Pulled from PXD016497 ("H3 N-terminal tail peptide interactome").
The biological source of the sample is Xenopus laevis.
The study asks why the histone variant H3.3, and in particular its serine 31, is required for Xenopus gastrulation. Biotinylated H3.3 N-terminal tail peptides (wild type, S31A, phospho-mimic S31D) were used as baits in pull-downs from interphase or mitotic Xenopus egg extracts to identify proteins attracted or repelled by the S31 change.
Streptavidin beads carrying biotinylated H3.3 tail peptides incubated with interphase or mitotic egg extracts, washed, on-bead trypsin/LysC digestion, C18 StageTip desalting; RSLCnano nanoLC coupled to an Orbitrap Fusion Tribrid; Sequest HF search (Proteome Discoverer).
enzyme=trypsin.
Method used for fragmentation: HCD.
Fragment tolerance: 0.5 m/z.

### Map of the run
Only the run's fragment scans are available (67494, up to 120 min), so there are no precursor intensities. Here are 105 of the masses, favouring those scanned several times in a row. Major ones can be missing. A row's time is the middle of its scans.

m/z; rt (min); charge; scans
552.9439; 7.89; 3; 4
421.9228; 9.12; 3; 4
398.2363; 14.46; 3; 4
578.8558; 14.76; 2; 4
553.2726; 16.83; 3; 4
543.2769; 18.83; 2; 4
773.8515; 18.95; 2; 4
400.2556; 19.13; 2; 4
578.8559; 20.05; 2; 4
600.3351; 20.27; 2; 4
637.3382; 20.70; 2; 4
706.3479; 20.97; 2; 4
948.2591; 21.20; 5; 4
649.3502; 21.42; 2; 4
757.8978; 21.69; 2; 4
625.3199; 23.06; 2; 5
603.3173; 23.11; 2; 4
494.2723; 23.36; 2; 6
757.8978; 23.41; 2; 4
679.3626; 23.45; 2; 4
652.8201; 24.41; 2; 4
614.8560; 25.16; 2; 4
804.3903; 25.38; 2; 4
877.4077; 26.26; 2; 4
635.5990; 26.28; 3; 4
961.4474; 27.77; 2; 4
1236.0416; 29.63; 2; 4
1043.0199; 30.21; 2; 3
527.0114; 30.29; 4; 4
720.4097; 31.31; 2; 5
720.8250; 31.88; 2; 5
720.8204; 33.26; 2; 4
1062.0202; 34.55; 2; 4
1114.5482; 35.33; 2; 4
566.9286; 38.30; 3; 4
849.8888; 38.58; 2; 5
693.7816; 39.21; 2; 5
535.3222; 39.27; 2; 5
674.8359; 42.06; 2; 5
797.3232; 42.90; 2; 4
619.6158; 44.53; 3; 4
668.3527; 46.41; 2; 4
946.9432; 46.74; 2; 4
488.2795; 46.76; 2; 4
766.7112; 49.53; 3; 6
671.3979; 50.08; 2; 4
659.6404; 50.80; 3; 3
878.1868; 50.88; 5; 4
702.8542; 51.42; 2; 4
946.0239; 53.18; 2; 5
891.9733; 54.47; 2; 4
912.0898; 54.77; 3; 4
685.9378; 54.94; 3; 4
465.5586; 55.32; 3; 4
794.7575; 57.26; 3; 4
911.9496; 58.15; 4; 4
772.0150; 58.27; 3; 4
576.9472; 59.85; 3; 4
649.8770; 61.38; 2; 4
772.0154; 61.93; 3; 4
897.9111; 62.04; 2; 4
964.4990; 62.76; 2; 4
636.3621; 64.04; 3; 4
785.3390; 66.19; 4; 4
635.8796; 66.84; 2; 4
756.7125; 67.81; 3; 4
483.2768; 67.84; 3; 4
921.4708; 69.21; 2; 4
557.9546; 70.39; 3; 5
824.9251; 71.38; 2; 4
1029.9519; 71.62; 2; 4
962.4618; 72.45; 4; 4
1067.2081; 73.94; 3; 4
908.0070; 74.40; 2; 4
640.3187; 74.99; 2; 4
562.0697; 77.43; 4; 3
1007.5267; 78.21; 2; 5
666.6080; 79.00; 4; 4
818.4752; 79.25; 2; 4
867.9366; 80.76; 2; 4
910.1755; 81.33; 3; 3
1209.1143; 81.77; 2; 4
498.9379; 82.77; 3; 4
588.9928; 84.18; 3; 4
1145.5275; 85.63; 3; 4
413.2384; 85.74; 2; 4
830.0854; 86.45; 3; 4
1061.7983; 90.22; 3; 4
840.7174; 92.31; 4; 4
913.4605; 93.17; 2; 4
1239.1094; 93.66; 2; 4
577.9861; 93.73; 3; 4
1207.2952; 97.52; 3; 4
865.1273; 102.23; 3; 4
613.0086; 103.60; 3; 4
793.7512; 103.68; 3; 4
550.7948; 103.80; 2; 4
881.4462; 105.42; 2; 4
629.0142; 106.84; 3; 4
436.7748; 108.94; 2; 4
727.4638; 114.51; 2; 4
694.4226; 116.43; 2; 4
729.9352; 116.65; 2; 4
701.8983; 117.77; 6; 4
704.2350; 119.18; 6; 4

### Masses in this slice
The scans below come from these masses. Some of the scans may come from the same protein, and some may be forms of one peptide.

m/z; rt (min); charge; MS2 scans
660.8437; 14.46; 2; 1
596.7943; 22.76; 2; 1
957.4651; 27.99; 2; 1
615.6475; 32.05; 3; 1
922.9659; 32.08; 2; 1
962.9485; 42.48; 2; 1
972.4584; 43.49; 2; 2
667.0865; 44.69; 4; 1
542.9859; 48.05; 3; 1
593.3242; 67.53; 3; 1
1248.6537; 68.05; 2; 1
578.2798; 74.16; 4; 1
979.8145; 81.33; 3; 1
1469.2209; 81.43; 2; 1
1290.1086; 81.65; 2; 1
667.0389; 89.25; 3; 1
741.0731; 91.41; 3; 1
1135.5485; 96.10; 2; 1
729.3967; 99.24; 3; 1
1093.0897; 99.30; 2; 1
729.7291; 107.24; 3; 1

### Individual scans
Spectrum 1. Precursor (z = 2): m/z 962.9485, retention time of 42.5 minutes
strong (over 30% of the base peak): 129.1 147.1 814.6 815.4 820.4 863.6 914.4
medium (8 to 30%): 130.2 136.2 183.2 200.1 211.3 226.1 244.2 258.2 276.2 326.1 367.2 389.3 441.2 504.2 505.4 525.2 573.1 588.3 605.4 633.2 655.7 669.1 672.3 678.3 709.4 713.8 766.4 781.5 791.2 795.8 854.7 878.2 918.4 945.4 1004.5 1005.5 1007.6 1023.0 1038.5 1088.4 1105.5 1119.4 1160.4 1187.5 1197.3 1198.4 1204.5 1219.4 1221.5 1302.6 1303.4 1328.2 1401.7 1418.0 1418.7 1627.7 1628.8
What each peak is:
147.1	y1 +K
276.2	y2 +E
389.3	y3 +L
504.2	y4 +D
605.4	y5 +T
820.4	y7 +NT
1004.5	y9 +AI
1628.8	y14
863.6	y15²⁺ +P
200.1	b2 +AK
525.2	b5 +PLD
1105.5	b10
1219.4	b11 +N
129.1	y1-H2O
258.2	y2-H2O
588.3	y5-NH3
1627.7	y15-H3PO4
814.6	y15-H3PO4²⁺
183.2	b2-NH3
709.4	b7-H3PO4
1007.6	b10-H3PO4
1088.4	b10-NH3
1302.6	y12-H3PO4 or b12-H2O
914.4	precursor-H3PO4²⁺
1005.5	y9 isotope
Leading candidate: AKPLDDS(ph)NAINTTDLEK
Estimated probability: 0.95
Source protein: Nuclear pore complex protein Nup153 (ranbp2.L, A0A8J1MB46)

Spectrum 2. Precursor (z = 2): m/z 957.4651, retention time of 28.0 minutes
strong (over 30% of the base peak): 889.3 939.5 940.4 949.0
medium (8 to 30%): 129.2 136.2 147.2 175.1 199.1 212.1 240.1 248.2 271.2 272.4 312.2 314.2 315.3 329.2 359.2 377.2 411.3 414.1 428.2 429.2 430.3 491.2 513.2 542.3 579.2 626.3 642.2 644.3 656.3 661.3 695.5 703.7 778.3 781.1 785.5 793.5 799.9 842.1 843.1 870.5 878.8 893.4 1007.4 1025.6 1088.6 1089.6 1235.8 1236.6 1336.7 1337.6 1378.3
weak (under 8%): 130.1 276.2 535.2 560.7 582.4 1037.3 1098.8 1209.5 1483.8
What each peak is:
147.2	y1 +K
248.2	y2 +T
377.2	y3 +E
889.3	y8
1088.6	y10 +KA
1235.8	y11 +F
1336.7	y12 +T
1483.8	y13 +F
1025.6	b10
129.2	y1-H2O
359.2	y3-H2O
212.1	b3-H2O
414.1	b5-NH3
661.3	b7-H2O
1236.6	y11 isotope
Leading candidate: ASASNFTFKAPATNEETK
Estimated probability: 0.99
Source protein: Nuclear pore complex protein Nup153 (ranbp2.L, A0A8J1MB46)

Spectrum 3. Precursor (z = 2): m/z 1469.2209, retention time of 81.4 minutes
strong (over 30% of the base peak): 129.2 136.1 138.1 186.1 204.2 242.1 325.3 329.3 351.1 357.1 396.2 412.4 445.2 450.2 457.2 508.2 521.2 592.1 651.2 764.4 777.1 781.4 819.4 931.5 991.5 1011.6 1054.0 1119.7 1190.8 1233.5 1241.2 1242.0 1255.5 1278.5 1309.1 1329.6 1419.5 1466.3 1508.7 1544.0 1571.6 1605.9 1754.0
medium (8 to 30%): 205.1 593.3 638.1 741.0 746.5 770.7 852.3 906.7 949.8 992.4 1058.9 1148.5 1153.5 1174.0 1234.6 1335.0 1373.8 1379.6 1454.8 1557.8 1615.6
What each peak is:
204.2	y2 +GK
351.1	y3 +F
450.2	y4 +V
521.2	y5 +A
592.1	y6 +A
819.4	y8 +NL
991.5	y10 +GD
1119.7	y11 +Q
1190.8	y12 +A
1241.2	y25²⁺
242.1	b3 +AGI
329.3	b4 +S
457.2	b5 +Q
781.4	b8 +PNI
852.3	b9 +A
186.1	y2-H2O
764.4	b8-NH3
129.2	b2 or y1-H2O
992.4	y10 isotope
Leading candidate: AGISQPNIASSGFTNNTSAQGDNLAAVFGK
Estimated probability: 0.99
Source protein: Nuclear pore complex protein Nup153 (ranbp2.L, A0A8J1MB46)

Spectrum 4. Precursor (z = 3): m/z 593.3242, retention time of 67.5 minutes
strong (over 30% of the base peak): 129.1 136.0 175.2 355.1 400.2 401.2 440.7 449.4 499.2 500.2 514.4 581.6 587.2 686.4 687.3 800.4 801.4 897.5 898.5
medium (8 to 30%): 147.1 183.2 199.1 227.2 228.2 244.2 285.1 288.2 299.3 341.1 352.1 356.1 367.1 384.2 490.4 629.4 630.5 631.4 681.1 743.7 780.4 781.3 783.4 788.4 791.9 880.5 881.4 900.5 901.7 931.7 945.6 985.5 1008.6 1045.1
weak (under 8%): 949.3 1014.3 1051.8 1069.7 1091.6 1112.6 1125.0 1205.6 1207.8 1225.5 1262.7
What each peak is:
175.2	y1 +R
288.2	y2 +I
401.2	y3 +L
514.4	y4 +L
629.4	y5 +D
686.4	y6 +G
800.4	y7 +N
897.5	y8 +P
449.4	y8²⁺
1069.7	y10 +AT
400.2	b3 +FDH
499.2	b4 +V
355.1	b6²⁺ +PL
780.4	b7 +A
881.4	b8 +T
384.2	y3-NH3
783.4	y7-NH3
1262.7	y12-NH3
631.4	y12-H2O²⁺
587.2	precursor-H2O³⁺
500.2	b4 isotope
801.4	y7 isotope
898.5	y8 isotope
Leading candidate: FDHVPLATPNGDLLIR
Estimated probability: 0.99
Source protein: ATP-binding cassette sub-family D member 3 (abcd3.S, Q6IRQ1)

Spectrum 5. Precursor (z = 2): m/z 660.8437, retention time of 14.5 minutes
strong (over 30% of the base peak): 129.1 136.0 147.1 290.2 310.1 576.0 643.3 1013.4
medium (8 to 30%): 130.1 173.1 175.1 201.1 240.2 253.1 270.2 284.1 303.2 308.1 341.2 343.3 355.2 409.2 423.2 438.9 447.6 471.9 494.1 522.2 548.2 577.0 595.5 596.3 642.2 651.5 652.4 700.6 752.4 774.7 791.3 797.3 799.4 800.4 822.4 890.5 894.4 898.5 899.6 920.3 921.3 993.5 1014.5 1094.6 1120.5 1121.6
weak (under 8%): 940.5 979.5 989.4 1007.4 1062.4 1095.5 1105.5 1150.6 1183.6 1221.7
What each peak is:
147.1	y1 +K
310.1	y2 +Y
409.2	y3 +V
799.4	y7
898.5	y8 +V
1013.4	y9 +D
1150.6	y10 +H
576.0	y10²⁺
308.1	b3 +GLH
423.2	b4 +D
522.2	b5 +V
129.1	y1-H2O
290.2	b3-H2O
894.4	b9-H2O
993.5	b10-H2O
136.0	imm. Y
800.4	y7 isotope
899.6	y8 isotope
1014.5	y9 isotope
Leading candidate: GLHDVTSTTVYK
Estimated probability: 0.99
Source protein: Tumor protein D52 (XELAEV_18033823mg, A0A974HER5)

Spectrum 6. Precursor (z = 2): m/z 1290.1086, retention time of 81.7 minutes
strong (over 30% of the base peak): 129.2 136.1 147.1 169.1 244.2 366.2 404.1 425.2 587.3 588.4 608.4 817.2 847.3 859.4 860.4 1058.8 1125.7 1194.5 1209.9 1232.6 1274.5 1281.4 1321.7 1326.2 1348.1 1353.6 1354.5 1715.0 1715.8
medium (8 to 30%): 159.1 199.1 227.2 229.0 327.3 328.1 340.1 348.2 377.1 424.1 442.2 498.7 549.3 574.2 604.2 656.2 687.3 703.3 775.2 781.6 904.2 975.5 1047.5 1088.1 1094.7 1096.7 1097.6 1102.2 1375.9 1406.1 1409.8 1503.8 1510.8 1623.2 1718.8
What each peak is:
147.1	y1 +K
377.1	y3 +TE
587.3	y5 +PL
817.2	y7 +TE
975.5	y9 +SA
1503.8	y15
1715.8	y17 +VL
129.2	y1-H2O
199.1	b2-NH3
327.3	b4-NH3
442.2	b5-NH3
847.3	b8-NH3
1281.4	precursor-H2O²⁺
588.4	y5 isotope
Leading candidate: QSAGDFEEVLNSAANASATEPLTEK
Estimated probability: 0.90
Source protein: Tumor protein D52 (XELAEV_18033823mg, A0A974HER5)

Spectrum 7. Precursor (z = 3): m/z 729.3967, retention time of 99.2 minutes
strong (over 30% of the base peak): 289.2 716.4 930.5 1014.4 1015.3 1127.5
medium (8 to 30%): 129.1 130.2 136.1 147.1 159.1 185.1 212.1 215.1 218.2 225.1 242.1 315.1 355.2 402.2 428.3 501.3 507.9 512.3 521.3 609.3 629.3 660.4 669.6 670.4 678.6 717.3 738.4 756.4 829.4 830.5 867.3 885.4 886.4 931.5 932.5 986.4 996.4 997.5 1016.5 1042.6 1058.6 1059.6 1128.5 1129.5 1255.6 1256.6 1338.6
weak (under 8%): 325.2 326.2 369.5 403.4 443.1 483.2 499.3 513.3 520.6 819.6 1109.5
What each peak is:
147.1	y1 +K
218.2	y2 +A
289.2	y3 +A
402.2	y4 +L
501.3	y5 +V
629.3	y6 +Q
315.1	y6²⁺
716.4	y7 +S
829.4	y8 +L
930.5	y9 +T
1058.6	y10 +Q
756.4	b6
885.4	b7 +E
443.1	b7²⁺
1014.4	b8 +E
507.9	b8²⁺
1127.5	b9 +I
1255.6	b10 +Q
129.1	y1-H2O
483.2	y5-H2O
225.1	b2-H2O
609.3	b5-H2O
738.4	b6-H2O
867.3	b7-H2O
996.4	b8-H2O
1109.5	b9-H2O
1338.6	b11-H2O
215.1	a2
986.4	a8
403.4	y4 isotope
717.3	y7 isotope
830.5	y8 isotope
886.4	b7 isotope
931.5	y9 isotope
997.5	b8-H2O isotope
1015.3	b8 isotope
1059.6	y10 isotope
1128.5	b9 isotope
1256.6	b10 isotope
Leading candidate: ELERVEEEIQTLSQVLAAK isolated at M+1
Estimated probability: 0.99
Source protein: a variant or close relative of Tumor protein D52 (XELAEV_18033823mg, A0A974HER5)

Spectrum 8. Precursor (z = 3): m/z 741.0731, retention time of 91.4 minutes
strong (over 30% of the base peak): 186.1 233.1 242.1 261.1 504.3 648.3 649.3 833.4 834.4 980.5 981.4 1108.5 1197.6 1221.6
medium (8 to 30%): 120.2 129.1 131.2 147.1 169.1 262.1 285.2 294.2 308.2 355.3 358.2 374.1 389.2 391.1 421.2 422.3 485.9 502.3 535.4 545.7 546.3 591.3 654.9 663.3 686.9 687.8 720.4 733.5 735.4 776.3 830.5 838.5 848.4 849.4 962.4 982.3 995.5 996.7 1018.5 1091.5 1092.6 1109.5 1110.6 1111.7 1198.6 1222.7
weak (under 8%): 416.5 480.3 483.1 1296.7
What each peak is:
591.3	y4
720.4	y5 +E
962.4	y7 +LE
776.3	y12²⁺
261.1	b2 +IF
374.1	b3 +I
502.3	b4 +K
686.9	b12²⁺
416.5	y6-H2O²⁺
233.1	a2
735.4	precursor-H2O³⁺
120.2	imm. F
Leading candidate: IFIKAPESLFLLEEMRER
Estimated probability: 0.95
Source protein: Unconventional myosin-Ie (XELAEV_18020683mg, A0A974D7E3)

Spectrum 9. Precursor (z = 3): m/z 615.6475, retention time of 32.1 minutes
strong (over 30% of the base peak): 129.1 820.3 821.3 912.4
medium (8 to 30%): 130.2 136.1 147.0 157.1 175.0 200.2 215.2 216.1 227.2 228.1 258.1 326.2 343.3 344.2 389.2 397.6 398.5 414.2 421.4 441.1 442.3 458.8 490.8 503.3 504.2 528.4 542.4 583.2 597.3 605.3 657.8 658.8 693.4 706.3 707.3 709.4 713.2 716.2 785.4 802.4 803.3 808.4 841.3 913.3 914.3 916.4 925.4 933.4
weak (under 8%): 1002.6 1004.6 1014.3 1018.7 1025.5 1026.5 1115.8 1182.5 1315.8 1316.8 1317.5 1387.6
Compared with scan 1, this peptide measures about 79.96 Da lighter. Shared peaks include that scan's y1, y3, y5, y7 and y9. Shifted by that mass: scan 1's b10 to 1025.5.
What each peak is:
147.0	y1 +K
389.2	y3 +LE
605.3	y5 +TD
706.3	y6 +T
820.3	y7 +N
933.4	y8 +I
1004.6	y9 +A
503.3	y9²⁺
841.3	b8
421.4	b8²⁺
912.4	b9 +A
1025.5	b10 +I
785.4	b15²⁺
129.1	y1-H2O
258.1	y2-H2O
802.4	y7-H2O
803.3	y7-NH3
916.4	y8-NH3
709.4	y13-H2O²⁺ or b7-H2O
821.3	y7 isotope
913.3	b9 isotope
Leading candidate: AKPLDDSNAINTTDLEK
Estimated probability: 0.99
Source protein: Nuclear pore complex protein Nup153 (ranbp2.L, A0A8J1MB46)

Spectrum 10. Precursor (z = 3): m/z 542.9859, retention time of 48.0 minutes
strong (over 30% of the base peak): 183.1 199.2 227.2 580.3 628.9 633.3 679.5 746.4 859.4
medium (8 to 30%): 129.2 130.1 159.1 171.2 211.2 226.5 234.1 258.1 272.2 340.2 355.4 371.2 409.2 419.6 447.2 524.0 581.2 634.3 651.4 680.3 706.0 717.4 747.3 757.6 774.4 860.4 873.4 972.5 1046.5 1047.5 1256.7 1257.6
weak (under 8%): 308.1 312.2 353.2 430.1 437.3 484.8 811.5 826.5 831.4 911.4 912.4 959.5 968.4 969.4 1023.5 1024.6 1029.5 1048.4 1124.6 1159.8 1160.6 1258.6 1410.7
What each peak is:
234.1	y2 +SK
717.4	y6
959.5	y8 +EL
1046.5	y9 +S
524.0	y9²⁺
1159.8	y10 +L
580.3	y10²⁺
1256.7	y11 +P
628.9	y11²⁺
419.6	y11³⁺
679.5	y12²⁺ +T
757.6	y14²⁺ +GV
171.2	b2 +LG
371.2	b4 +VT
129.2	y1-H2O
1029.5	y9-NH3
353.2	b4-H2O
1047.5	y9 isotope
1257.6	y11 isotope
Leading candidate: LGVTPLSELKQNISK
Estimated probability: 0.99
Source protein: Tumor protein D52 (XELAEV_18033823mg, A0A974HER5)

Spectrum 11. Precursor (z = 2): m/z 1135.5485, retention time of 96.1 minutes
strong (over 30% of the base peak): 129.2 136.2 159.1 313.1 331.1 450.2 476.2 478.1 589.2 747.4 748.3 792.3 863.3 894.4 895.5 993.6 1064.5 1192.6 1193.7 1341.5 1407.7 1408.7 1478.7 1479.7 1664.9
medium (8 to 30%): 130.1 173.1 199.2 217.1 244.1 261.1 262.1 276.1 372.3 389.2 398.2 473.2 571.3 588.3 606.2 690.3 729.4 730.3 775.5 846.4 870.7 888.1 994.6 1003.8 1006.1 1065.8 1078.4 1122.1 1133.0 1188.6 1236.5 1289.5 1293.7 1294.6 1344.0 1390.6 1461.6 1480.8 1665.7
What each peak is:
261.1	y2 +NK
389.2	y3 +Q
476.2	y4 +S
690.3	y6 +TL
747.4	y7 +G
894.4	y8 +F
993.6	y9 +V
1064.5	y10 +A
1192.6	y12 +GA
1293.7	y13 +T
1407.7	y14 +N
1478.7	y15 +A
1664.9	y16 +W
217.1	b2 +DT
331.1	b3 +N
478.1	b4 +F
606.2	b5 +Q
792.3	b6 +W
863.3	b7 +A
1078.4	b9 +NT
129.2	y1-H2O
244.1	y2-NH3
571.3	y5-H2O
729.4	y7-H2O
730.3	y7-NH3
1390.6	y14-NH3
1461.6	y15-NH3
888.1	y17-H2O²⁺
199.2	b2-H2O
313.1	b3-H2O
588.3	b5-H2O
846.4	b7-NH3
1188.6	b11-H2O
450.2	a4
589.2	y5 or b5-NH3
159.1	imm. W
748.3	y7 isotope
895.5	y8 isotope
994.6	y9 isotope
1193.7	y12 isotope
1294.6	y13 isotope
1408.7	y14 isotope
1479.7	y15 isotope
1665.7	y16 isotope
Leading candidate: DTNFQWANTGAAVFGTLSQNK
Estimated probability: 0.99
Source protein: Nuclear pore complex protein Nup153 (ranbp2.L, A0A8J1MB46)

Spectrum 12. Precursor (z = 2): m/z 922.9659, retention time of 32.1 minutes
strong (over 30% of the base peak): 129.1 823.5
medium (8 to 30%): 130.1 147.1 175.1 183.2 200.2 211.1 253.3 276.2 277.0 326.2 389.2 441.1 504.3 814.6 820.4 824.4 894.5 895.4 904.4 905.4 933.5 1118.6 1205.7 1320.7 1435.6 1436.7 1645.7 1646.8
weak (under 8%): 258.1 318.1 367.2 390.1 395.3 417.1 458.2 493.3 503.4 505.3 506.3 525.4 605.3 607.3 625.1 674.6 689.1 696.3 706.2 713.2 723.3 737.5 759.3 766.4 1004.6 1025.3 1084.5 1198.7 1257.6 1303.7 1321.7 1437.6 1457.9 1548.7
Same neutral mass as scan 9, in a different charge state and at about the same time. The peaks in common include that scan's y1, y3, y5, y7, y8 and y9.
What each peak is:
147.1	y1 +K
276.2	y2 +E
389.2	y3 +L
504.3	y4 +D
605.3	y5 +T
820.4	y7 +NT
933.5	y8 +I
1004.6	y9 +A
1118.6	y10 +N
1205.7	y11 +S
1320.7	y12 +D
1435.6	y13 +D
1548.7	y14 +L
1645.7	y15 +P
200.2	b2 +AK
525.4	b5 +PLD
129.1	y1-H2O
258.1	y2-H2O
1303.7	y12-NH3
814.6	y15-H2O²⁺
183.2	b2-NH3
894.5	b9-H2O
895.4	b9-NH3
823.5	y15²⁺ or b8-H2O
505.3	y4 isotope
1321.7	y12 isotope
1436.7	y13 isotope
1646.8	y15 isotope
Leading candidate: AKPLDDSNAINTTDLEK
Estimated probability: 0.99
Source protein: Nuclear pore complex protein Nup153 (ranbp2.L, A0A8J1MB46)

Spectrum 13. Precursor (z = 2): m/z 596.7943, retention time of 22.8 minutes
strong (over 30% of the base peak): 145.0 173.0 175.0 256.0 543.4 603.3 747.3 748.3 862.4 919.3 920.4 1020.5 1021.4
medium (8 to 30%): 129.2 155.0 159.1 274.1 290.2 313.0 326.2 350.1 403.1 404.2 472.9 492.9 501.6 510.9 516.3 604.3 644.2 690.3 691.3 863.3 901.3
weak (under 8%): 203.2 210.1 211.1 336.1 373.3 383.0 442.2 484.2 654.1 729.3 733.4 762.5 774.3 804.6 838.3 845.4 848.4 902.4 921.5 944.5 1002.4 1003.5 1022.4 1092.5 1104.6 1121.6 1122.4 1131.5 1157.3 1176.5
What each peak is:
175.0	y1 +R
290.2	y2 +D
403.1	y3 +L
516.3	y4 +I
603.3	y5 +S
690.3	y6 +S
747.3	y7 +G
862.4	y8 +D
919.3	y9 +G
1020.5	y10 +T
510.9	y10²⁺
173.0	b2 +AT
274.1	b3 +T
729.3	y7-H2O
845.4	y8-NH3
901.3	y9-H2O
1002.4	y10-H2O
1003.5	y10-NH3
155.0	b2-H2O
256.0	b3-H2O
313.0	b4-H2O
145.0	a2
404.2	y3 isotope
604.3	y5 isotope
691.3	y6 isotope
748.3	y7 isotope
863.3	y8 isotope
920.4	y9 isotope
1021.4	y10 isotope
Leading candidate: ATTGDGSSILDR
Estimated probability: 0.99
Source protein: COP9 signalosome complex subunit 4 (cops4.L, A2RRW9)

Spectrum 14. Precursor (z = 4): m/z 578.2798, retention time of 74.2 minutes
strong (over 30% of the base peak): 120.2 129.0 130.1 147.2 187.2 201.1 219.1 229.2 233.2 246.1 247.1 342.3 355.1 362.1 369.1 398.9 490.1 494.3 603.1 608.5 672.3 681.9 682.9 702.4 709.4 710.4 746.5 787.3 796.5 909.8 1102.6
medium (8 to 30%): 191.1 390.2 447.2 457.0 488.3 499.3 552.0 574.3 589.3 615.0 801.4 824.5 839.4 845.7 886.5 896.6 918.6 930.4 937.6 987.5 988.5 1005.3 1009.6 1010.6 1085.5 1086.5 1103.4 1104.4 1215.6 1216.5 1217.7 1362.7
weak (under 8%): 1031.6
What each peak is:
147.2	y1 +K
672.3	y5
787.3	y6 +D
886.5	y7 +V
987.5	y8 +T
494.3	y8²⁺
1102.6	y9 +D
552.0	y9²⁺
1215.6	y10 +L
608.5	y10²⁺
1362.7	y11 +F
681.9	y11²⁺
746.5	y12²⁺ +E
839.4	y14²⁺ +GE
589.3	y15³⁺ +S
918.6	y16²⁺ +A
247.1	b2 +VF
362.1	b3 +D
129.0	y1-H2O
1085.5	y9-NH3
801.4	b8-H2O
930.4	b9-H2O
219.1	a2
447.2	a4
120.2	imm. F
988.5	y8 isotope
1086.5	y9-NH3 isotope
1103.4	y9 isotope
1216.5	y10 isotope
Leading candidate: VFDIASGEEFLDTVDKEHMK
Estimated probability: 0.99
Source protein: Phosducin-like protein (pdcl.S, A0A1L8F231)

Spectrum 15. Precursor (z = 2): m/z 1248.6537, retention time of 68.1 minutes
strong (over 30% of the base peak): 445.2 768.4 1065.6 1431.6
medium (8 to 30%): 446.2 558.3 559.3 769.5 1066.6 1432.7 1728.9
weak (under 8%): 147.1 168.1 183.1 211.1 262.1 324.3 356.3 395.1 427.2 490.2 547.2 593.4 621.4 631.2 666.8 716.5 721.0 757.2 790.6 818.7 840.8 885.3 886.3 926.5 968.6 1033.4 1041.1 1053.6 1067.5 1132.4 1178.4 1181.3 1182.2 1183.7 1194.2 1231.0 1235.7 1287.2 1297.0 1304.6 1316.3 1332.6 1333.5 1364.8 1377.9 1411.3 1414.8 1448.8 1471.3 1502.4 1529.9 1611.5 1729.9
What each peak is:
147.1	y1 +K
445.2	y5
558.3	y6 +I
768.4	y8 +PL
968.6	y10 +SI
1065.6	y11 +P
1235.7	y13 +AV
1364.8	y14 +E
547.2	b5
1033.4	b9
1132.4	b10 +V
1332.6	b12 +EA
1431.6	b13 +V
1728.9	b16 +PSI
427.2	y5-H2O
1304.6	a12
446.2	y5 isotope
769.5	y8 isotope
1066.6	y11 isotope
1333.5	b12 isotope
1432.7	b13 isotope
1729.9	b16 isotope
Leading candidate: TMVSQQDKDVEAVPSIPLIPGSGK
Estimated probability: 0.99
Source protein: ATP-binding cassette sub-family D member 3 (abcd3.S, Q6IRQ1)

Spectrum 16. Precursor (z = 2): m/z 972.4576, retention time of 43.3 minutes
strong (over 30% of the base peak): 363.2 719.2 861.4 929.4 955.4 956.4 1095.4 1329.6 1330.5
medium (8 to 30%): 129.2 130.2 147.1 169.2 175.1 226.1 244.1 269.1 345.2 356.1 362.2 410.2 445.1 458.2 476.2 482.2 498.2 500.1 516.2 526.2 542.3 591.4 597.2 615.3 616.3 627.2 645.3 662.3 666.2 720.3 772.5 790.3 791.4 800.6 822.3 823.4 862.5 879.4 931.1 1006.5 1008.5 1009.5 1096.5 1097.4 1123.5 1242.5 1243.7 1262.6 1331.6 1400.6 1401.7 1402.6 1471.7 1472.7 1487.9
What each peak is:
147.1	y1 +K
362.2	y3 +SQ
476.2	y4 +N
591.4	y5 +D
662.3	y6 +A
719.2	y7 +G
790.3	y8 +A
861.4	y9 +A
1008.5	y10 +F
1095.4	y11 +S
1242.5	y12 +F
1329.6	y13 +S
1400.6	y14 +A
1471.7	y15 +A
800.6	y16²⁺ +Q
879.4	y18²⁺ +GT
244.1	b3 +VSG
345.2	b4 +T
615.3	b7 +QAA
458.2	y4-H2O
645.3	y6-NH3
226.1	b3-H2O
526.2	b6-H2O
597.2	b7-H2O
516.2	a6
720.3	y7 isotope
862.5	y9 isotope
1096.5	y11 isotope
1243.7	y12 isotope
1330.5	y13 isotope
1401.7	y14 isotope
Leading candidate: VSGTQAASFSFAAGADNSQK
Estimated probability: 0.99
Source protein: Nuclear pore complex protein Nup153 (ranbp2.L, A0A8J1MB46)

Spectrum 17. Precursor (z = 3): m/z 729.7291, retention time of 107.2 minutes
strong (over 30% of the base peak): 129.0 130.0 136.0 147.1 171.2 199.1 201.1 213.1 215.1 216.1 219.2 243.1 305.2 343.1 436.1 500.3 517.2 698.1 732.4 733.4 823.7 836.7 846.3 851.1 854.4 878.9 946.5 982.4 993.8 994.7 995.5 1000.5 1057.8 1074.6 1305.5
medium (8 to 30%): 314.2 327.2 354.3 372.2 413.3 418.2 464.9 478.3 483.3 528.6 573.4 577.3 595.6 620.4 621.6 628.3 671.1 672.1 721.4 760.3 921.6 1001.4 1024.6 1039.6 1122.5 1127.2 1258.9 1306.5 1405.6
What each peak is:
147.1	y1 +K
305.2	y3 +SA
418.2	y4 +L
517.2	y5 +V
732.4	y7 +SQ
946.5	y9 +TL
1074.6	y10 +Q
243.1	b2 +EL
372.2	b3 +E
500.3	b4 +K
1000.5	b8
621.6	b10²⁺ +IQ
672.1	b11²⁺ +T
129.0	y1-H2O
628.3	y6-NH3
464.9	y9-H2O²⁺
483.3	b4-NH3
854.4	b7-NH3
982.4	b8-H2O
215.1	a2
733.4	y7 isotope
1001.4	b8 isotope
Leading candidate: ELEKIEEEIQTLSQVLSAK
Estimated probability: 0.99
Source protein: Tumor protein D52 (XELAEV_18033823mg, A0A974HER5)

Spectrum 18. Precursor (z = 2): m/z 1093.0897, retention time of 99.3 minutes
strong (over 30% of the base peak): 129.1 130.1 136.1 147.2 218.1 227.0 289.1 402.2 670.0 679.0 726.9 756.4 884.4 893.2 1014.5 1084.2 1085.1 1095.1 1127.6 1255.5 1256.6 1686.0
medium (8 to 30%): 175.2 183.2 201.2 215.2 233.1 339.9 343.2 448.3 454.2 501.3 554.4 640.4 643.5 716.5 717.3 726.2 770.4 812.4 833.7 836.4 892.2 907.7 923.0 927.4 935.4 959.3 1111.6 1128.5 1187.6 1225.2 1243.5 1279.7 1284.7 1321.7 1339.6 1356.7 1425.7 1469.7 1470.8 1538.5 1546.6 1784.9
What each peak is:
147.2	y1 +K
218.1	y2 +A
289.1	y3 +A
402.2	y4 +L
501.3	y5 +V
716.5	y7 +SQ
907.7	y16²⁺
756.4	b6
1014.5	b8 +EE
1127.6	b9 +I
1255.5	b10 +Q
1356.7	b11 +T
679.0	b11²⁺
1469.7	b12 +L
129.1	y1-H2O
201.2	y2-NH3
1339.6	b11-NH3
215.2	a2
1084.2	precursor-H2O²⁺
1128.5	b9 isotope
1256.6	b10 isotope
1470.8	b12 isotope
Leading candidate: ELERVEEEIQTLSQVLAAK
Estimated probability: 0.99
Source protein: a variant or close relative of Tumor protein D52 (XELAEV_18033823mg, A0A974HER5)

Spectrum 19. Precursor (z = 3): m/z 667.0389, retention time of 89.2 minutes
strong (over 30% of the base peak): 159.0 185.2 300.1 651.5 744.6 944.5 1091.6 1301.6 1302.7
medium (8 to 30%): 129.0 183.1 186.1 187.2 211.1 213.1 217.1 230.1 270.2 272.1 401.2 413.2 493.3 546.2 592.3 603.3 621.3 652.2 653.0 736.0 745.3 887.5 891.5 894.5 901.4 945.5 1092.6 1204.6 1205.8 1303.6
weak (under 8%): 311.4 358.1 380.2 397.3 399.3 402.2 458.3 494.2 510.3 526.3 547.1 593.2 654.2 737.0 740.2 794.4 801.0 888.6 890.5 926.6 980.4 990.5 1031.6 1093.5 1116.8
What each peak is:
401.2	y3 +PER
887.5	y8
944.5	y9 +G
1091.6	y10 +F
546.2	y10²⁺
1204.6	y11 +L
603.3	y11²⁺
1301.6	y12 +P
651.5	y12²⁺
744.6	y13²⁺ +W
801.0	y14²⁺ +L
213.1	b2 +VL
270.2	b3 +G
399.3	b4 +E
736.0	b14²⁺
890.5	b8-H2O
891.5	b8-NH3
185.2	a2
159.0	imm. W
945.5	y9 isotope
1092.6	y10 isotope
1205.8	y11 isotope
Leading candidate: VLGELWPLFGGSLTKPER
Estimated probability: 0.99
Source protein: ATP-binding cassette sub-family D member 3 (abcd3.S, Q6IRQ1)

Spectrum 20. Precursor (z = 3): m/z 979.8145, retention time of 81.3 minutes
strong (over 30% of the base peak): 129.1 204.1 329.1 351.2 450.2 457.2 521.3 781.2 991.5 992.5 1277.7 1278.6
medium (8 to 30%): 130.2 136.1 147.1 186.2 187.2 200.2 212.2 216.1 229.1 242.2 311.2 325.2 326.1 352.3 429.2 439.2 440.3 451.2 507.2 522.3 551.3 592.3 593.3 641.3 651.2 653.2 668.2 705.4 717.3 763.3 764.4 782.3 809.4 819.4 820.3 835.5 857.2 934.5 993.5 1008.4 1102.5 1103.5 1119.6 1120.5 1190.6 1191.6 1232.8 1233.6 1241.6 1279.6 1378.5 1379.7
Same neutral mass as scan 3, at another charge and at about the same time. Shared peaks include scan 3's y3, y4, y5, y6, y8, y10, y11 and y12.
What each peak is:
147.1	y1 +K
204.1	y2 +G
351.2	y3 +F
450.2	y4 +V
521.3	y5 +A
592.3	y6 +A
705.4	y7 +L
819.4	y8 +N
934.5	y9 +D
991.5	y10 +G
1119.6	y11 +Q
1190.6	y12 +A
1277.7	y13 +S
1378.5	y14 +T
242.2	b3 +AGI
329.1	b4 +S
457.2	b5 +Q
668.2	b7 +PN
186.2	y2-H2O
1102.5	y11-NH3
311.2	b4-H2O
439.2	b5-H2O
651.2	b7-NH3
764.4	b8-NH3
835.5	b9-NH3
1008.4	b11-H2O
429.2	a5
129.1	b2 or y1-H2O
352.3	y3 isotope
451.2	y4 isotope
593.3	y6 isotope
992.5	y10 isotope
1103.5	y11-NH3 isotope
1278.6	y13 isotope
1379.7	y14 isotope
Leading candidate: AGISQPNIASSGFTNNTSAQGDNLAAVFGK
Estimated probability: 0.99
Source protein: Nuclear pore complex protein Nup153 (ranbp2.L, A0A8J1MB46)

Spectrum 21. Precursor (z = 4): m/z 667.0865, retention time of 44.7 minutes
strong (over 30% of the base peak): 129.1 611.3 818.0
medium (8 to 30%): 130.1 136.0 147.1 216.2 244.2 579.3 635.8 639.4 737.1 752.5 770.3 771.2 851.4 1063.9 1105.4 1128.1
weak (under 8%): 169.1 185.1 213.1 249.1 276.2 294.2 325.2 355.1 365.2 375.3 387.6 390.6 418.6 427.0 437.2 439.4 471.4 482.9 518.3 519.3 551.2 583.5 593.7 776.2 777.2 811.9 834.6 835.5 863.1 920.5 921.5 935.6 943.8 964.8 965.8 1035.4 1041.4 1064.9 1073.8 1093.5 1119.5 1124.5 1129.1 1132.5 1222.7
What each peak is:
147.1	y1 +K
518.3	y4 +RQS
851.4	y7 +AFD
482.9	y8²⁺ +L
1093.5	y9 +E
1222.7	y10 +E
770.3	y13²⁺ +GFL
863.1	y15²⁺ +GQ
1063.9	y19²⁺
752.5	y20³⁺ +K
216.2	b2 +SK
471.4	b9²⁺
943.8	b18²⁺
129.1	y1-H2O
579.3	b6-H2O
Leading candidate: SKPVKGDDNGQGFLEELAFDRQSK
Estimated probability: 0.99
Source protein: Nuclear pore complex protein Nup153 (ranbp2.L, A0A8J1MB46)

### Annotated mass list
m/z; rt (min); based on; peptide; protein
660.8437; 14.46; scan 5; GLHDVTSTTVYK; Tumor protein D52 (A0A974HER5)
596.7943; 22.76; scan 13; ATTGDGSSILDR; cops4.L
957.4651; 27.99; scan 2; ASASNFTFKAPATNEETK; ranbp2.L
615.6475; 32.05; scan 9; AKPLDDSNAINTTDLEK; ranbp2.L
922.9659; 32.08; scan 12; AKPLDDSNAINTTDLEK; ranbp2.L
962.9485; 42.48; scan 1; AKPLDDS(ph)NAINTTDLEK; ranbp2.L
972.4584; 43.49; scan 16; VSGTQAASFSFAAGADNSQK; ranbp2.L
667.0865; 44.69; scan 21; SKPVKGDDNGQGFLEELAFDRQSK; ranbp2.L
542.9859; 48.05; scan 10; LGVTPLSELKQNISK; Tumor protein D52 (A0A974HER5)
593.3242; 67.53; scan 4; FDHVPLATPNGDLLIR; abcd3.S
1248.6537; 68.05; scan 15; TMVSQQDKDVEAVPSIPLIPGSGK; abcd3.S
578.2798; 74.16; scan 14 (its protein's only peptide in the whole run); VFDIASGEEFLDTVDKEHMK; pdcl.S (rests on one peptide)
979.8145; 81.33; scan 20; AGISQPNIASSGFTNNTSAQGDNLAAVFGK; ranbp2.L
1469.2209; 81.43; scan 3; AGISQPNIASSGFTNNTSAQGDNLAAVFGK; ranbp2.L
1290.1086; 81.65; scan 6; QSAGDFEEVLNSAANASATEPLTEK; Tumor protein D52 (A0A974HER5)
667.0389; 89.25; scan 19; VLGELWPLFGGSLTKPER; abcd3.S
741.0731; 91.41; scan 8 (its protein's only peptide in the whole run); IFIKAPESLFLLEEMRER; Unconventional myosin-Ie (A0A974D7E3) (rests on one peptide)
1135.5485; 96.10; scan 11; DTNFQWANTGAAVFGTLSQNK; ranbp2.L
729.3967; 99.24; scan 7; ELERVEEEIQTLSQVLAAK isolated at M+1; a variant or close relative of Tumor protein D52 (A0A974HER5)
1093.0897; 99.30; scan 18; ELERVEEEIQTLSQVLAAK; a variant or close relative of Tumor protein D52 (A0A974HER5)
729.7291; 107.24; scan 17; ELEKIEEEIQTLSQVLSAK; Tumor protein D52 (A0A974HER5)

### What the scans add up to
- Scans 1, 2, 3, 9, 11, 12, 16, 20 and 21: 6 peptides of Nuclear pore complex protein Nup153 (ranbp2.L, A0A8J1MB46). These scans cover residues 330-353, 1440-1469, 1502-1521, 1734-1751, 2059-2075 and 2751-2771 of its 2931 residues.
- Scans 4, 15 and 19: 3 peptides of ATP-binding cassette sub-family D member 3 (abcd3.S, Q6IRQ1). These scans cover residues 407-430, 440-455 and 483-500 of its 657 residues.
- Scans 5, 6, 7, 10, 17 and 18: 5 peptides of Tumor protein D52 (XELAEV_18033823mg, A0A974HER5) or of its close relatives.